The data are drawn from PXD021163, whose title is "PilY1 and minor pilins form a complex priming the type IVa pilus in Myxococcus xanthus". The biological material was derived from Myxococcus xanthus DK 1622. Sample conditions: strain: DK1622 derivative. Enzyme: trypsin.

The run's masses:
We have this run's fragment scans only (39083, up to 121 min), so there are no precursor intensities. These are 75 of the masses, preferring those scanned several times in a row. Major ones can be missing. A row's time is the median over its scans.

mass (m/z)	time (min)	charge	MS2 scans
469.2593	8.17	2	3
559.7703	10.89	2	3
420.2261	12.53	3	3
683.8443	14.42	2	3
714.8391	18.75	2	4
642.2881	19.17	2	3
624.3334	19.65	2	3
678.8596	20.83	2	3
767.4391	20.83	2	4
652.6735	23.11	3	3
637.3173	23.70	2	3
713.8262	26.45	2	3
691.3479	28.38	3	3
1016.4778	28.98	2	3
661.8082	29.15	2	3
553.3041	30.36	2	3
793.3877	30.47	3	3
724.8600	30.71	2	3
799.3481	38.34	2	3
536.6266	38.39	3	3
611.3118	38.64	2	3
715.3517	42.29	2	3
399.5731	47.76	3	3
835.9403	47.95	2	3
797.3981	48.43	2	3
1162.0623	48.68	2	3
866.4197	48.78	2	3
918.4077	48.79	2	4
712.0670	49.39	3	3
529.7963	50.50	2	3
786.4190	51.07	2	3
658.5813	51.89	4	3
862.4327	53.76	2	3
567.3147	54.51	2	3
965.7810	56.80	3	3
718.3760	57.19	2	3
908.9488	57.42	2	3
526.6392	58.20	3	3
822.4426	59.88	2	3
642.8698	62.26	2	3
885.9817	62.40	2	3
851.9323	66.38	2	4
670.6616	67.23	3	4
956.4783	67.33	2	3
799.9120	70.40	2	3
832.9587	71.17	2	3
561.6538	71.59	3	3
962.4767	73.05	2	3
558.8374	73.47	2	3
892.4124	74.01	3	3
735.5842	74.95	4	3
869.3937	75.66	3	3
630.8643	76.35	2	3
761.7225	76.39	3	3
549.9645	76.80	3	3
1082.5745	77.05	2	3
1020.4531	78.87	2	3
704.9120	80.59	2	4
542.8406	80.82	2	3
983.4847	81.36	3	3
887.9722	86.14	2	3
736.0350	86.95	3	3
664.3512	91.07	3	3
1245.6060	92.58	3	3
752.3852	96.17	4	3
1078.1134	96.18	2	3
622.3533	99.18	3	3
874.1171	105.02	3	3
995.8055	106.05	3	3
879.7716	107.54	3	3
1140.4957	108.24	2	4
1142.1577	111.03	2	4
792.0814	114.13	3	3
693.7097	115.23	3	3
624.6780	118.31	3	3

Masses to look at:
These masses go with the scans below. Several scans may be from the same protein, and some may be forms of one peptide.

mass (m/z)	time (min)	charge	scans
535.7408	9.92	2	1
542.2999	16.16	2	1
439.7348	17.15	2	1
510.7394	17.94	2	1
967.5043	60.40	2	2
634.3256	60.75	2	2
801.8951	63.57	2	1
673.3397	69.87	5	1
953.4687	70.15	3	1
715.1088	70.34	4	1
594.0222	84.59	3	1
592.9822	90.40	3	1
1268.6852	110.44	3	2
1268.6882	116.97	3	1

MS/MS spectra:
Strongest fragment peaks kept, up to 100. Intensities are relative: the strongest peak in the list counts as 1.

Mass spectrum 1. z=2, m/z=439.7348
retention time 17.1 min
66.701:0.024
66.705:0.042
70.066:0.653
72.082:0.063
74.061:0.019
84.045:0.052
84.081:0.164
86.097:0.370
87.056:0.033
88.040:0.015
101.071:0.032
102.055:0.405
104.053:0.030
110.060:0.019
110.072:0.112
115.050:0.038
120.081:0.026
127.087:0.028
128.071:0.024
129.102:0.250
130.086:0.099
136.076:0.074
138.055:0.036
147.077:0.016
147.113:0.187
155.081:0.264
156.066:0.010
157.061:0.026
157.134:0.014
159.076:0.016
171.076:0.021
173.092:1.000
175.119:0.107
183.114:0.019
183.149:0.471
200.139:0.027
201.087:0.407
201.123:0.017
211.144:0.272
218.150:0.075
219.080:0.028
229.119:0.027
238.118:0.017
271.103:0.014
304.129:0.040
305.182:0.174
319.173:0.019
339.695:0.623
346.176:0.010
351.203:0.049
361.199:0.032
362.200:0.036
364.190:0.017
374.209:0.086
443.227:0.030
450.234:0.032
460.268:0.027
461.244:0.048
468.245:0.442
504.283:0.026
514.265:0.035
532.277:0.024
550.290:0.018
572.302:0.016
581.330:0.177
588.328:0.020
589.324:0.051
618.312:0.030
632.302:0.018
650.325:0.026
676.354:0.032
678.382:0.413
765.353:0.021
Annotated peaks:
147.113,y1 +K
218.150,y2 +A
305.182,y3 +S
468.245,y4 +Y
581.330,y5 +I
678.382,y6 +P
339.695,y6^2
201.087,b2 +AE
129.102,y1-18
130.086,y1-17
200.139,y2-18
201.123,y2-17
450.234,y4-18
173.092,a2
159.076,internal SA
183.149,internal PI-28
211.144,internal PI
346.176,internal IYS-18
364.190,internal IYS
374.209,internal PIY
532.277,internal PIYSA
70.066,P immonium
84.045,E-18 immonium
84.081,K-17 immonium
86.097,L/I immonium
102.055,E immonium
136.076,Y immonium
Top candidate: AEPIYSAK (near certain, 99%)

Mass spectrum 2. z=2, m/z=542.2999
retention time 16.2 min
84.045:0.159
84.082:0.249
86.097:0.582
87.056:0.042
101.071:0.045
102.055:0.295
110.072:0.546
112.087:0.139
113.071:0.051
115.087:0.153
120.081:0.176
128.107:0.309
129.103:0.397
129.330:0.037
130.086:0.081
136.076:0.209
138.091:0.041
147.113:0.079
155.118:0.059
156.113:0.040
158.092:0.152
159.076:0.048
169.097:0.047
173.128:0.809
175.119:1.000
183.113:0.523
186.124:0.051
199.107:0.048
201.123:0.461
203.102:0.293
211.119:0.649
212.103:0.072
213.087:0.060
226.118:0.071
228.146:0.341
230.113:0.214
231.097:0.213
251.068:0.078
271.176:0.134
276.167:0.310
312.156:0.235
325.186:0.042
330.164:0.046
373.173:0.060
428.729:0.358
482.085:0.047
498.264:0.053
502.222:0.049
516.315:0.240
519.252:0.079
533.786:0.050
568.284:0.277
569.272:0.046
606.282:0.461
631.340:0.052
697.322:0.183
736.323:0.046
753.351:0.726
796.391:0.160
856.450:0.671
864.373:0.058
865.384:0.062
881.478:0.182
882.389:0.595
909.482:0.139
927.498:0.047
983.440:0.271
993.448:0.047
Annotated peaks:
175.119,y1 +R
516.315,y4 +EVL
631.340,y5 +D
856.450,y7 +PQ
428.729,y7^2
228.146,b2 +AR
568.284,b5 +PQD
697.322,b6 +E
796.391,b7 +V
909.482,b8 +L
158.092,y1-17
271.176,y2-17
498.264,y8-17^2
211.119,b2-17
881.478,a8
533.786,precursor-17^2
84.045,E-18 immonium
86.097,L/I immonium
101.071,Q immonium
102.055,E immonium
112.087,R-17 immonium
Top candidate: ARPQDEVLR (near certain, 99%)
Probable co-eluting peptide: VTEFSNETR/2 at m/z 541.76, with b2 201.123, y2 276.167, b3 330.164, y4 519.252, y5 606.282, y6 753.351, y7 882.389, y8 983.440

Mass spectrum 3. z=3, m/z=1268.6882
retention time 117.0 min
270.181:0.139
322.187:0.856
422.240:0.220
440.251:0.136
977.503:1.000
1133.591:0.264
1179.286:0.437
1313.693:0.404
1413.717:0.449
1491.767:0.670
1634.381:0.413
Annotated peaks:
322.187,y2 +FR
977.503,y9
1133.591,y11 +GV
1313.693,y26^2
1413.717,y28^2 +EA
1491.767,y30^2 +GV
270.181,b3 +GLV
440.251,internal PGLAT
Top candidate: GLVPGLATLGVEAPVN(deam)AAGVSGQIVYHVGVPVGTSVDFR (toss-up, 45%) or anything else (toss-up, 55%)

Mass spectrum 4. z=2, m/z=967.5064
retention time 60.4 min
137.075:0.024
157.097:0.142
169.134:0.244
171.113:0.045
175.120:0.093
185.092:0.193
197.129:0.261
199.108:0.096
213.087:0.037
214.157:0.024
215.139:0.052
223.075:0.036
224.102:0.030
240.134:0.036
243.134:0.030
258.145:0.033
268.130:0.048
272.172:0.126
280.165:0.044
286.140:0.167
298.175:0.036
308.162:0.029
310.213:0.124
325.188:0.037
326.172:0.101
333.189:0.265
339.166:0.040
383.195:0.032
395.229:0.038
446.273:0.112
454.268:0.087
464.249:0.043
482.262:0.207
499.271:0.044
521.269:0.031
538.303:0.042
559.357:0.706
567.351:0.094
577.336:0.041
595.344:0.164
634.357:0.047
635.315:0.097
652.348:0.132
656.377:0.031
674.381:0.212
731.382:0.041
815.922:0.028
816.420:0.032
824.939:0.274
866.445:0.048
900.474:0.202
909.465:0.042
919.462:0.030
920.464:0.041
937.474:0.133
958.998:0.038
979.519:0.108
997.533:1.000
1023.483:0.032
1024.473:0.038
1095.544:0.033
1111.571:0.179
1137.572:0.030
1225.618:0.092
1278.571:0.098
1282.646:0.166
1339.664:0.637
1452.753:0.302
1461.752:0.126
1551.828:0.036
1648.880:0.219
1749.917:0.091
Annotated peaks:
175.120,y1 +R
333.189,y3 +GT
446.273,y4 +I
559.357,y5 +L
674.381,y6 +N(deam)
900.474,y8 +PE
997.533,y9 +P
499.271,y9^2
1111.571,y10 +N
1225.618,y11 +N
1282.646,y12 +G
1339.664,y13 +G
1452.753,y14 +L
1551.828,y15 +V
1648.880,y16 +P
824.939,y16^2
1749.917,y17 +T
185.092,b2 +SP
286.140,b3 +T
383.195,b4 +P
482.262,b5 +V
595.344,b6 +L
937.474,b10
656.377,y6-18
979.519,y9-18
816.420,y16-17^2
268.130,b3-18
464.249,b5-18
577.336,b6-18
634.357,b7-18
919.462,b10-18
157.097,a2
258.145,a3
454.268,a5
567.351,a6
958.998,precursor-17^2
169.134,internal PV-28
171.113,internal LG
197.129,internal PV
199.108,internal PT
280.165,internal TPV-18
298.175,internal TPV
310.213,internal PVL
395.229,internal PTPV
538.303,internal PVLGGN
Top candidate: SPTPVLGGNNPPEN(deam)LIGTR (near certain, 99%)

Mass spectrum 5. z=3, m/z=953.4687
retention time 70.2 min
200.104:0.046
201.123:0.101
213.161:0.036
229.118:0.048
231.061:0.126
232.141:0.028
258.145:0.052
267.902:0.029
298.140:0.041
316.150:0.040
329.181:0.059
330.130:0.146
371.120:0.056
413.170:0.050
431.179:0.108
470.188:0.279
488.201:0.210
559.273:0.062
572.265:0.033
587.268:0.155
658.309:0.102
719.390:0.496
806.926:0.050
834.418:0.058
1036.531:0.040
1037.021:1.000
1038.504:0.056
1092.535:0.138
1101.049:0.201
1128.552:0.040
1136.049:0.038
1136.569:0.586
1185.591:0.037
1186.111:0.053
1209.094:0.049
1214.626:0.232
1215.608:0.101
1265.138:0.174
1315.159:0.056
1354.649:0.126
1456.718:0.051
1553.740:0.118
Annotated peaks:
719.390,y6
834.418,y7 +N(deam)
1038.504,y9 +GF
1456.718,y13
806.926,y14^2 +R
1037.021,y18^2
1101.049,y19^2 +Q
1136.569,y20^2 +A
1186.111,y21^2 +V
1214.626,y22^2 +G
1265.138,y23^2 +T
231.061,b2 +DD
330.130,b3 +V
431.179,b4 +T
488.201,b5 +G
587.268,b6 +V
658.309,b7 +A
1092.535,y19-17^2
413.170,b4-18
470.188,b5-18
559.273,a6
200.104,internal AQ
201.123,internal VT
258.145,internal VTG
298.140,internal DVT-18
316.150,internal DVT
329.181,internal TGVA
Top candidate: DDVTGVAQPSFERPHALGFN(deam)TMLQAR (very likely, 90%)

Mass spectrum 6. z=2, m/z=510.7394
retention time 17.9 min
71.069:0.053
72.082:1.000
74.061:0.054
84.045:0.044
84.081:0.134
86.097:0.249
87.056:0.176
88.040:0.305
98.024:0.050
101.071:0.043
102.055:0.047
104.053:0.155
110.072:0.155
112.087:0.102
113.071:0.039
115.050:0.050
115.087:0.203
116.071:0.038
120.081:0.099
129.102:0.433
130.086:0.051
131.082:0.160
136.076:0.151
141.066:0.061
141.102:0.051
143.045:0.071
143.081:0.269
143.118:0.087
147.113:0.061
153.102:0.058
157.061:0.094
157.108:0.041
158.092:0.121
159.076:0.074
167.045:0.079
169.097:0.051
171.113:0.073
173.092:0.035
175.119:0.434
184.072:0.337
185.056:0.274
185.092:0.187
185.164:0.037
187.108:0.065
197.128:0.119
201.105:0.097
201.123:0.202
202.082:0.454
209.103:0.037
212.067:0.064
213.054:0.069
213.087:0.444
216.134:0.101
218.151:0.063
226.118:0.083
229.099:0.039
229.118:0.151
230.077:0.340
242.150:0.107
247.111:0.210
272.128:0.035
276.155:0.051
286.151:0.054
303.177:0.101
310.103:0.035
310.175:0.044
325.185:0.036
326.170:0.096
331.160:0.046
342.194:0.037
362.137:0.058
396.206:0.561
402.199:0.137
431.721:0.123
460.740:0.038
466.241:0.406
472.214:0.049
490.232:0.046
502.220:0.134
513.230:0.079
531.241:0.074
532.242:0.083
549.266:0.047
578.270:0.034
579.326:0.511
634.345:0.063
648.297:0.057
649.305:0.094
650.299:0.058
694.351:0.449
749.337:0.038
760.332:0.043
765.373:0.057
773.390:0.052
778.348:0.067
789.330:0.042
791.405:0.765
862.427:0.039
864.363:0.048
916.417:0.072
Annotated peaks:
175.119,y1 +R
303.177,y2 +Q
466.241,y3 +Y
579.326,y4 +I
694.351,y5 +D
791.405,y6 +P
396.206,y6^2
230.077,b2 +ND
157.108,y1-18
158.092,y1-17
286.151,y2-17
773.390,y6-18
212.067,b2-18
213.054,b2-17
310.103,b3-17
87.056,a1
202.082,a2
326.170,internal PDI
84.045,Q-17 immonium
86.097,L/I immonium
88.040,D immonium
101.071,Q immonium
112.087,R-17 immonium
136.076,Y immonium
Top candidate: NDPDIYQR (near certain, 99%)

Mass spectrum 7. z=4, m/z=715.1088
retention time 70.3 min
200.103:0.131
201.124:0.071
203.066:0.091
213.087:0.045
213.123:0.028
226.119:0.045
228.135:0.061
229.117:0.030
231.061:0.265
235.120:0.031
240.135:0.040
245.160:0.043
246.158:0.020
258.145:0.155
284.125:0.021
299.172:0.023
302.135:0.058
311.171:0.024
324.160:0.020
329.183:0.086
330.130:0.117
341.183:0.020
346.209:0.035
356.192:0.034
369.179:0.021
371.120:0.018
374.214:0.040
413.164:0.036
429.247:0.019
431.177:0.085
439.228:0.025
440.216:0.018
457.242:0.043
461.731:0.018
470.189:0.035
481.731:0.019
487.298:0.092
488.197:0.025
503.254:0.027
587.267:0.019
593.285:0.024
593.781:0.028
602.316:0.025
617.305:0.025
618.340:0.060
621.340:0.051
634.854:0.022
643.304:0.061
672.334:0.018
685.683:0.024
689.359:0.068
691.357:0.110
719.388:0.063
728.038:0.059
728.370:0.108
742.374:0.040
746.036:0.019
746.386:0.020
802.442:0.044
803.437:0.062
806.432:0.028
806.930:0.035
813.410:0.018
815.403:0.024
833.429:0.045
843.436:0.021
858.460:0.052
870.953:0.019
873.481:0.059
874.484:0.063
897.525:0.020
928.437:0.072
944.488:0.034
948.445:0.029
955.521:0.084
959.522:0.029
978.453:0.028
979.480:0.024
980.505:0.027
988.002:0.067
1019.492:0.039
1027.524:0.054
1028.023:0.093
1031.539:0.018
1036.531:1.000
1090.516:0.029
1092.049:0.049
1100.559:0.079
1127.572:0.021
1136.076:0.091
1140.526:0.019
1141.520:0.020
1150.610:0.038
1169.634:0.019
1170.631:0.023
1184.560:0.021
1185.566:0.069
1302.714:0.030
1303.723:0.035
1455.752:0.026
Relative to scan 5, this peptide measures about 0.98 Da lighter. The peaks in common include that scan's b2, b3, b4, b5, b6 and y6. Shifted by that mass, divided by the ion's charge: scan 5's y7 to 833.429, y13 to 1455.752, y14^2 to 806.432, y18^2 to 1036.531, y19^2 to 1100.559.
Annotated peaks:
246.158,y2 +AR
374.214,y3 +Q
487.298,y4 +L
618.340,y5 +M
719.388,y6 +T
833.429,y7 +N
980.505,y8 +F
1150.610,y10 +LG
1455.752,y13 +PHA
806.432,y14^2 +R
870.953,y15^2 +E
944.488,y16^2 +F
988.002,y17^2 +S
1036.531,y18^2 +P
691.357,y18^3
1100.559,y19^2 +Q
1136.076,y20^2 +A
843.436,y23^3 +TGV
231.061,b2 +DD
330.130,b3 +V
431.177,b4 +T
488.197,b5 +G
587.267,b6 +V
602.316,y11-18^2
979.480,y17-17^2
1027.524,y18-18^2
1028.023,y18-17^2
1092.049,y19-17^2
1127.572,y20-17^2
413.164,b4-18
470.189,b5-18
203.066,a2
302.135,a3
200.103,internal AQ
201.124,internal VT
226.119,internal QP
228.135,internal GVA
235.120,internal PH
240.135,internal VTG-18
258.145,internal VTG
299.172,internal VAQ
329.183,internal TGVA
356.192,internal GVAQ
617.305,internal PSFER
806.930,y14^2 13C
Top candidate: DDVTGVAQPSFERPHALGFNTMLQAR (near certain, 99%)
Probable co-eluting peptide: KGQVLAALDASNVAISVEQAR/3 at m/z 714.06, with y4 503.254, y6 689.359, y7 802.442, y8 873.481

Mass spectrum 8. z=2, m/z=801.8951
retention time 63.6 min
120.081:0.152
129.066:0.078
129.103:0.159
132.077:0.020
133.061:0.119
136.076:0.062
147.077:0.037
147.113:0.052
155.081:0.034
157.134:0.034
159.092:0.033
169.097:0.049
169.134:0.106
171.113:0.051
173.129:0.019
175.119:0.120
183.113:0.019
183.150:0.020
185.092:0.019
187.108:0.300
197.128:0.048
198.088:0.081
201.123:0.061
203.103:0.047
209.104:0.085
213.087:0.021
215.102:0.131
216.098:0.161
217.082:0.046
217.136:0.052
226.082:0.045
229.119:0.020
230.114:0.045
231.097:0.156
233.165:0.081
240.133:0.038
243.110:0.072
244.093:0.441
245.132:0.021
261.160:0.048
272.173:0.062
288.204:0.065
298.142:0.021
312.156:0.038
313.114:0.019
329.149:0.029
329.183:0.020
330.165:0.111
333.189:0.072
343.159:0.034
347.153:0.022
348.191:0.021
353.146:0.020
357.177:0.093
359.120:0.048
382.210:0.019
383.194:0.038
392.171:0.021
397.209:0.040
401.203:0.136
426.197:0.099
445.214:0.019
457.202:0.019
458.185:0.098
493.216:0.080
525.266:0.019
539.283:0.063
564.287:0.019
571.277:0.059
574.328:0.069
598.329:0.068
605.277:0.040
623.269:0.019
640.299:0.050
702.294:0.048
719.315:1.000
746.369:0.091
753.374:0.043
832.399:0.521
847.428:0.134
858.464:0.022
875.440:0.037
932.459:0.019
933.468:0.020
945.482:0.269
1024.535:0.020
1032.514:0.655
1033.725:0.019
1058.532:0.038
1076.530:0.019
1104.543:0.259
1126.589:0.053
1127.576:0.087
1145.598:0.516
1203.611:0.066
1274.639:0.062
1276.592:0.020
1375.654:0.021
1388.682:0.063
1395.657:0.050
Annotated peaks:
175.119,y1 +R
392.171,y3 +C(cam)G
493.216,y4 +T
719.315,y6 +PE
832.399,y7 +L
945.482,y8 +I
1032.514,y9 +S
1145.598,y10 +L
1274.639,y11 +Q(deam)
1388.682,y12 +N
215.102,b2 +DV
329.149,b3 +N
458.185,b4 +Q(deam)
571.277,b5 +L
702.294,y6-17
640.299,b6-18
753.374,b7-18
187.108,a2
173.129,internal LS-28
183.113,internal LS-18
201.123,internal LS
203.103,internal ET-28
213.087,internal ET-18
216.098,internal NQ(deam)-28
231.097,internal ET
244.093,internal NQ(deam)
312.156,internal Q(deam)LS-18
330.165,internal Q(deam)LS
343.159,internal VNQ(deam)
357.177,internal NQ(deam)L
Top candidate: DVNQ(deam)LSILPETC(cam)GR (very likely, 85%) or DVN(deam)QLSILPETC(cam)GR (long shot, 15%)
The peaks do not settle the modification site.

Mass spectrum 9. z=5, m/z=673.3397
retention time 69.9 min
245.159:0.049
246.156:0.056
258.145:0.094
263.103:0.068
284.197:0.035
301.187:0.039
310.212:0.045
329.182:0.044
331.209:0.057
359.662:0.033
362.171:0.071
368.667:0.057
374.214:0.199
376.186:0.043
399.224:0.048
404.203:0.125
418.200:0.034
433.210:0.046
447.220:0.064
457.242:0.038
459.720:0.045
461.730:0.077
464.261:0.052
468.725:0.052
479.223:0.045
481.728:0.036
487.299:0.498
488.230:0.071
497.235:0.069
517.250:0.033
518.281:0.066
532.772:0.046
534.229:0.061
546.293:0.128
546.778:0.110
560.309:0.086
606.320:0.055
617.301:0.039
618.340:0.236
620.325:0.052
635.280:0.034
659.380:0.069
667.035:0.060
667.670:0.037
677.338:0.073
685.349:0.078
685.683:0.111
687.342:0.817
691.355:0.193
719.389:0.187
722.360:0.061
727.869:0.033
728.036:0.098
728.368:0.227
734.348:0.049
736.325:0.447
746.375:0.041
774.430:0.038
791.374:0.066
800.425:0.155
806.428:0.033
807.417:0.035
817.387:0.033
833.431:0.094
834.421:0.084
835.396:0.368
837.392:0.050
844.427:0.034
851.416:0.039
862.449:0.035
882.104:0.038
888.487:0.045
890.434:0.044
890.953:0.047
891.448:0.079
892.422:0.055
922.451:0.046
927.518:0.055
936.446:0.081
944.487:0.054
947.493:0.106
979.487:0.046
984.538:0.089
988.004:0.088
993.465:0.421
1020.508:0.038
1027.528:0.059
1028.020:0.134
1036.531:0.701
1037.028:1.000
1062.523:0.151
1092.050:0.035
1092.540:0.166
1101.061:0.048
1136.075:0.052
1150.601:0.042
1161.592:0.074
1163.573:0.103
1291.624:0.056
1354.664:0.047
Compared with scan 7, the neutral mass is about 505.26 Da heavier. Recurring here: that scan's y7, y10, y14^2, y16^2, y17^2, y18^2, y18^3 and y20^2. Moved by the same mass: that scan's b2 to 736.325 (b6 here), b3 to 835.396 (b7 here), b4 to 936.446 (b8 here), b5 to 993.465 (b9 here), b6 to 1092.540 (b10 here).
Annotated peaks:
246.156,y2 +AR
374.214,y3 +Q
487.299,y4 +L
618.340,y5 +M
719.389,y6 +T
833.431,y7 +N
1150.601,y10 +LGF
806.428,y14^2
944.487,y16^2 +FE
988.004,y17^2 +S
1036.531,y18^2 +P
691.355,y18^3
1136.075,y20^2 +AQ
736.325,b6
368.667,b6^2
835.396,b7 +V
418.200,b7^2
936.446,b8 +T
468.725,b8^2
993.465,b9 +G
497.235,b9^2
1092.540,b10 +V
1163.573,b11 +A
1291.624,b12 +Q
882.104,b24^3
862.449,y15-17^2
979.487,y17-17^2
1027.528,y18-18^2
1028.020,y18-17^2
1092.050,y19-17^2
359.662,b6-18^2
817.387,b7-18
459.720,b8-18^2
488.230,b9-18^2
1062.523,b19-18^2
258.145,internal VTG
329.182,internal TGVA
534.229,internal FRDD
617.301,internal PSFER
1037.028,y18^2 13C
Top candidate: TTFRDDVTGVAQPSFERPHALGFNTMLQAR (near certain, 99%)
Probable co-eluting peptide: IAVDFLPSGDGVR/2 at m/z 673.36, with b3 284.197, y3 331.209, b4 399.224, b5 546.293, b6 659.380, y7 687.342, y8 800.425, y9 947.493, y11 1161.592

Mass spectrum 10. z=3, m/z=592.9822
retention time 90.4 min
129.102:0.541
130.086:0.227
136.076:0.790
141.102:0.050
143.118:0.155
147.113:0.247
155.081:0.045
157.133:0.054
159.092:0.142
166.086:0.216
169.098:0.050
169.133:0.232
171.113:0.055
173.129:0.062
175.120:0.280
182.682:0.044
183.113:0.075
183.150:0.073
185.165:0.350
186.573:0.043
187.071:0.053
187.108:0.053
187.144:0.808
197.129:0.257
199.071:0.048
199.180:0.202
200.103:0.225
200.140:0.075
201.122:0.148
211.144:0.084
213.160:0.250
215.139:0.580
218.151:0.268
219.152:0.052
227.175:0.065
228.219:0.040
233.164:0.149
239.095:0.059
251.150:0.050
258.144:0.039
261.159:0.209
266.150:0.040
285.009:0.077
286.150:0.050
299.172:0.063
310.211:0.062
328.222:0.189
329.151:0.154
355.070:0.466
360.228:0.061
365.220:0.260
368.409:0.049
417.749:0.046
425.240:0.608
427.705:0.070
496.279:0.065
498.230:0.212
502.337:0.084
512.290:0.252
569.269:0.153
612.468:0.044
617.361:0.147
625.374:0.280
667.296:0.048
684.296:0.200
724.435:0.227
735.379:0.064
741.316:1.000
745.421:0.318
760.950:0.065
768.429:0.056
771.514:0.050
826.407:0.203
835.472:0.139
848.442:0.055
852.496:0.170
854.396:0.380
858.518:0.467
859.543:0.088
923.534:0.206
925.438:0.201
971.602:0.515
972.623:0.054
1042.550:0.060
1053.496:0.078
Annotated peaks:
147.113,y1 +K
218.151,y2 +A
365.220,y3 +F
183.113,y3^2
512.290,y4 +F
625.374,y5 +L
724.435,y6 +V
852.496,y7 +Q
923.534,y8 +A
286.150,b2 +RE
498.230,b4 +PD
569.269,b5 +A
684.296,b6 +D
741.316,b7 +G
854.396,b8 +L
427.705,b8^2
925.438,b9 +A
1053.496,b10 +Q
129.102,y1-18
130.086,y1-17
200.140,y2-18
201.122,y2-17
835.472,y7-17
826.407,a8
299.172,internal AQV
360.228,internal VLF
Top candidate: REPDADGLAQVLFFAK (near certain, 99%)
Probable co-eluting peptide: TLLLQDILTR/2 at m/z 593.37, with y1 175.120, b2 215.139, b3 328.222, y4 502.337, y5 617.361, y6 745.421

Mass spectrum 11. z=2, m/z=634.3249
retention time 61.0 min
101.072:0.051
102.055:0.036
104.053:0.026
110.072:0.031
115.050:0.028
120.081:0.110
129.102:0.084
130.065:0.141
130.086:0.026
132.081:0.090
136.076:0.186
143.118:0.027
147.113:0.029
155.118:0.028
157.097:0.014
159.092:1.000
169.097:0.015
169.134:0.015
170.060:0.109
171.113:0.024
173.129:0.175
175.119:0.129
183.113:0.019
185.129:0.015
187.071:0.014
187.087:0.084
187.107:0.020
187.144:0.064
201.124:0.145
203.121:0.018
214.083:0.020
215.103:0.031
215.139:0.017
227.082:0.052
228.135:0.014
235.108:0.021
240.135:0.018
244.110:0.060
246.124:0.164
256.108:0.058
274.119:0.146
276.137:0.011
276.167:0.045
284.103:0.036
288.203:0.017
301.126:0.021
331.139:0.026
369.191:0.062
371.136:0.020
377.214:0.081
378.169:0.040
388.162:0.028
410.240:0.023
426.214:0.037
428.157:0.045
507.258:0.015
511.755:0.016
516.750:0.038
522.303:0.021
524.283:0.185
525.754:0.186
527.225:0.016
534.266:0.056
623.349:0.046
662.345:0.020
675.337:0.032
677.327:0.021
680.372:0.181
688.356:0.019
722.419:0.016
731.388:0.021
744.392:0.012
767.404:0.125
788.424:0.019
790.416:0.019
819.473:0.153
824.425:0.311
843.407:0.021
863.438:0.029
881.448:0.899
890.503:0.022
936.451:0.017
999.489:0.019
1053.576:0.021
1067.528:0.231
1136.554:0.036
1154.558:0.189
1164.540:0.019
Annotated peaks:
175.119,y1 +R
276.167,y2 +T
377.214,y3 +T
524.283,y4 +F
623.349,y5 +V
680.372,y6 +G
767.404,y7 +S
824.425,y8 +G
881.448,y9 +G
1067.528,y10 +W
534.266,y10^2
1154.558,y11 +S
201.124,b2 +IS
507.258,y4-17
863.438,y9-18
525.754,y10-17^2
1136.554,y11-18
183.113,b2-18
369.191,b3-18
426.214,b4-18
173.129,a2
115.050,internal GG
129.102,internal GV-28
157.097,internal GV
244.110,internal WG
246.124,internal SW-28
256.108,internal SW-18
274.119,internal SW
331.139,internal SWG
388.162,internal SWGG
120.081,F immonium
159.092,W immonium
Top candidate: ISWGGSGVFTTR (near certain, 99%)

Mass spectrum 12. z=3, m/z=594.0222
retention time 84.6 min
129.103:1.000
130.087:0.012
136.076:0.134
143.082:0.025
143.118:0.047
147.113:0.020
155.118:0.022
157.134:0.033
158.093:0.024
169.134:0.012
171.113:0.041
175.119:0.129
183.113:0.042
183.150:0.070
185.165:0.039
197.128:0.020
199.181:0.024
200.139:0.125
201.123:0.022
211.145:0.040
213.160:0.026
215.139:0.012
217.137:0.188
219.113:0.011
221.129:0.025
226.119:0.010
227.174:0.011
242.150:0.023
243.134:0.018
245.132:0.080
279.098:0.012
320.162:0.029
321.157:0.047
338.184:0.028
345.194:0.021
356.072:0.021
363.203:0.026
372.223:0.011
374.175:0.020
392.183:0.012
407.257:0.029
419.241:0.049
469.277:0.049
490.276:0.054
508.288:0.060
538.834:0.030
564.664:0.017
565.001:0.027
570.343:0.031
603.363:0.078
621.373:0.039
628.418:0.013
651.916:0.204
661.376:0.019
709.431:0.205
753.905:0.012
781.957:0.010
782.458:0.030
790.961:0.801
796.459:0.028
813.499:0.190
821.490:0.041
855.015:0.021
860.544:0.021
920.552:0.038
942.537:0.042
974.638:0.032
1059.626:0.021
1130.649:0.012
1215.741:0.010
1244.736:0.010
Annotated peaks:
175.119,y1 +R
338.184,y2 +Y
508.288,y4 +GL
621.373,y5 +L
821.490,y7 +SL
920.552,y8 +V
538.834,y9^2 +R
651.916,y11^2 +LL
709.431,y12^2 +D
790.961,y13^2 +Y
855.015,y14^2 +K
570.343,y14^3
200.139,b2 +AK
363.203,b3 +Y
158.093,y1-17
321.157,y2-17
490.276,y4-18
1059.626,y9-17
781.957,y13-18^2
183.113,b2-17
345.194,b3-18
942.537,b8-17
143.118,internal LG-28
171.113,internal LG
199.181,internal LL-28
201.123,internal SL
227.174,internal LL
279.098,internal YD
392.183,internal YDL
136.076,Y immonium
Top candidate: AKYDLLRVSLLGLYR (near certain, 99%)

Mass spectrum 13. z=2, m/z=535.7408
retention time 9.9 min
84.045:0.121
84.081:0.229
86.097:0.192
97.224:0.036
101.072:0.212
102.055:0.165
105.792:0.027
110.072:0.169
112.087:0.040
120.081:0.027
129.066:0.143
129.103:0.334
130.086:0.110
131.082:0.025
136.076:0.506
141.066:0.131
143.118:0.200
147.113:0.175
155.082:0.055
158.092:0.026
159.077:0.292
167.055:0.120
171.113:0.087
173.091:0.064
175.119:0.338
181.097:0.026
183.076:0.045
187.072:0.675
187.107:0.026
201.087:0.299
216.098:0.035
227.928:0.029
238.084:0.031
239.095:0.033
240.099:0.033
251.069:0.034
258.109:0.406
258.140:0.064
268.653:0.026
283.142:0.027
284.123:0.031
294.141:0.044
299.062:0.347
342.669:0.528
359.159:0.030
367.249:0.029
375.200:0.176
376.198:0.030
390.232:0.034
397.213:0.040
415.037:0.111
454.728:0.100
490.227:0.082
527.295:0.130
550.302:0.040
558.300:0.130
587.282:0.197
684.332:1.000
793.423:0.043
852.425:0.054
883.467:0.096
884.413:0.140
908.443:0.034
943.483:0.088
Annotated peaks:
175.119,y1 +R
375.200,y3 +AE
490.227,y4 +D
587.282,y5 +P
294.141,y5^2
684.332,y6 +P
342.669,y6^2
884.413,y8 +AE
187.072,b2 +GE
258.109,b3 +A
158.092,y1-17
240.099,b3-18
159.077,a2
173.091,internal EA-28
183.076,internal EA-18
201.087,internal EA
284.123,internal PDA
84.045,E-18 immonium
102.055,E immonium
112.087,R-17 immonium
Top candidate: GEAEPPDAER (near certain, 99%)

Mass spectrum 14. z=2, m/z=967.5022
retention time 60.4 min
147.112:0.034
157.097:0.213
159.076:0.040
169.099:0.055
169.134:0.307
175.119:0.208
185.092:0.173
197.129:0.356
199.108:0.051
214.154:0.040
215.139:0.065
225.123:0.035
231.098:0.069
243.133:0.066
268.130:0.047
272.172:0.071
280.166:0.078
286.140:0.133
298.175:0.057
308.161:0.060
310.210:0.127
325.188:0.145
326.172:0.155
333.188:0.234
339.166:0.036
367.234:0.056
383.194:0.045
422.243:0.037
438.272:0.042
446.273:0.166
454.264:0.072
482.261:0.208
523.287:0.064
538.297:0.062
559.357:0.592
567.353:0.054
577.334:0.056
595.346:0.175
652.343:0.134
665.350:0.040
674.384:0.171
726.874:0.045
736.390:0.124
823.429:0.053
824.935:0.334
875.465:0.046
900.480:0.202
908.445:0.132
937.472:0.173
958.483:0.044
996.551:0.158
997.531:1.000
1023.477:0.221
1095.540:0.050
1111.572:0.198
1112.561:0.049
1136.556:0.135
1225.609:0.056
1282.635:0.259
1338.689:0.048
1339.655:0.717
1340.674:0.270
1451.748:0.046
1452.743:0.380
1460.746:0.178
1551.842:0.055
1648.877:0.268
Same precursor as scan 4 and at about the same time. Shared peaks include that scan's y9, y10, y11, y12, y13, y14, y16 and y16^2.
Annotated peaks:
175.119,y1 +R
333.188,y3 +GT
446.273,y4 +I
559.357,y5 +L
674.384,y6 +N(deam)
900.480,y8 +PE
997.531,y9 +P
1111.572,y10 +N
1225.609,y11 +N
1282.635,y12 +G
1339.655,y13 +G
1452.743,y14 +L
726.874,y14^2
1648.877,y16 +PV
824.935,y16^2
875.465,y17^2 +T
185.092,b2 +SP
286.140,b3 +T
383.194,b4 +P
482.261,b5 +V
595.346,b6 +L
823.429,b9 +GGN
937.472,b10 +N
268.130,b3-18
577.334,b6-18
157.097,a2
454.264,a5
567.353,a6
159.076,internal GT
169.134,internal PV-28
197.129,internal PV
199.108,internal PT
280.166,internal TPV-18
298.175,internal TPV
310.210,internal PVL
367.234,internal PVLG
538.297,internal PVLGGN
665.350,internal PPEN(deam)LI
Top candidate: SPTPVLGGNNPPEN(deam)LIGTR (near certain, 99%)

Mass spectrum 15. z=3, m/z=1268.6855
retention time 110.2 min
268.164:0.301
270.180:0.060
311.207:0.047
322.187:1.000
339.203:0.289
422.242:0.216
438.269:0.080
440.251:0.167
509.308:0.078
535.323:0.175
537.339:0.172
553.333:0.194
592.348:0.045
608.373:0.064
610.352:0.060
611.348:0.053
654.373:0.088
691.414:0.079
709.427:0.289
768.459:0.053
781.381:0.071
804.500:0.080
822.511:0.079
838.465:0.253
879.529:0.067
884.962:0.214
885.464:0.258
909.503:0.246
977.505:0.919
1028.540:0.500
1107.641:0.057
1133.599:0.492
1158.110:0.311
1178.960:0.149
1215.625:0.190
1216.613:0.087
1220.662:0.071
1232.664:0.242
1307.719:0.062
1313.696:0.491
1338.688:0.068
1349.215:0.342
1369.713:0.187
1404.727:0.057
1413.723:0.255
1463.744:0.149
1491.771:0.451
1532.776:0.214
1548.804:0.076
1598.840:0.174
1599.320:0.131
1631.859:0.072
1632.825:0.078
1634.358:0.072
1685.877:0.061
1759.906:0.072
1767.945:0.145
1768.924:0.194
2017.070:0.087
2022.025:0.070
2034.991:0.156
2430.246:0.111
Annotated peaks:
322.187,y2 +FR
781.381,y7
977.505,y9 +PV
1133.599,y11 +GV
1232.664,y12 +V
1369.713,y13 +H
1532.776,y14 +Y
1631.859,y15 +V
2017.070,y19
1158.110,y23^2
2430.246,y24 +N(deam)
1215.625,y24^2
1313.696,y26^2 +PV
1349.215,y27^2 +A
1413.723,y28^2 +E
1491.771,y30^2 +GV
1598.840,y32^2 +TL
1634.358,y33^2 +A
1767.945,y36^2 +PGL
1178.960,y36^3
270.180,b3 +GLV
537.339,b6 +PGL
608.373,b7 +A
709.427,b8 +T
822.511,b9 +L
879.529,b10 +G
1107.641,b12 +VE
1404.727,y28-18^2
691.414,b8-18
804.500,b9-18
268.164,internal PGL
339.203,internal PGLA
440.251,internal PGLAT
553.333,internal PGLATL
Top candidate: GLVPGLATLGVEAPVN(deam)AAGVSGQIVYHVGVPVGTSVDFR (near certain, 98%)

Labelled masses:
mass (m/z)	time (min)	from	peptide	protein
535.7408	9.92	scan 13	GEAEPPDAER	YchJ-like middle NTF2-like domain-containing protein (Q1CY85)
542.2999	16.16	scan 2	ARPQDEVLR	YchJ-like middle NTF2-like domain-containing protein (Q1CY85)
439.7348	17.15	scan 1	AEPIYSAK	DUF1302 domain-containing protein (Q1D8Z5)
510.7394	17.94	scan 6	NDPDIYQR	DUF1302 domain-containing protein (Q1D8Z5)
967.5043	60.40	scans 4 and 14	SPTPVLGGNNPPEN(deam)LIGTR	DUF1302 domain-containing protein (Q1D8Z5)
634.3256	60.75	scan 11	ISWGGSGVFTTR	DUF1302 domain-containing protein (Q1D8Z5)
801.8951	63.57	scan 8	DVNQ(deam)LSILPETC(cam)GR (site uncertain)	DUF1302 domain-containing protein (Q1D8Z5)
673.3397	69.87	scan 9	TTFRDDVTGVAQPSFERPHALGFNTMLQAR	DUF1302 domain-containing protein (Q1D8Z5)
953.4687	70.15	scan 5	DDVTGVAQPSFERPHALGFN(deam)TMLQAR	DUF1302 domain-containing protein (Q1D8Z5)
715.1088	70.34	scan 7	DDVTGVAQPSFERPHALGFNTMLQAR	DUF1302 domain-containing protein (Q1D8Z5)
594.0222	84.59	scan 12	AKYDLLRVSLLGLYR	DUF1302 domain-containing protein (Q1D8Z5)
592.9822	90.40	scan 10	REPDADGLAQVLFFAK	YchJ-like middle NTF2-like domain-containing protein (Q1CY85)
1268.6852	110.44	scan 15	GLVPGLATLGVEAPVN(deam)AAGVSGQIVYHVGVPVGTSVDFR	DUF1302 domain-containing protein (Q1D8Z5)
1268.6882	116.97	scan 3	GLVPGLATLGVEAPVN(deam)AAGVSGQIVYHVGVPVGTSVDFR (only a guess)	DUF1302 domain-containing protein (Q1D8Z5), if the peptide is right

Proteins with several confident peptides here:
- Scans 1, 4, 5, 6, 7, 8, 9, 11, 12, 14 and 15: 9 peptides of DUF1302 domain-containing protein (MXAN_2659, Q1D8Z5). These scans cover residues 155-166, 233-271, 275-282, 331-345, 404-422, 428-441, 448-455 and 481-510 of its 511 residues. Scan 3 may belong here too.
- Scans 2, 10 and 13: 3 peptides of YchJ-like middle NTF2-like domain-containing protein (MXAN_6515, Q1CY85). These scans cover residues 25-34, 63-71 and 91-106 of its 156 residues.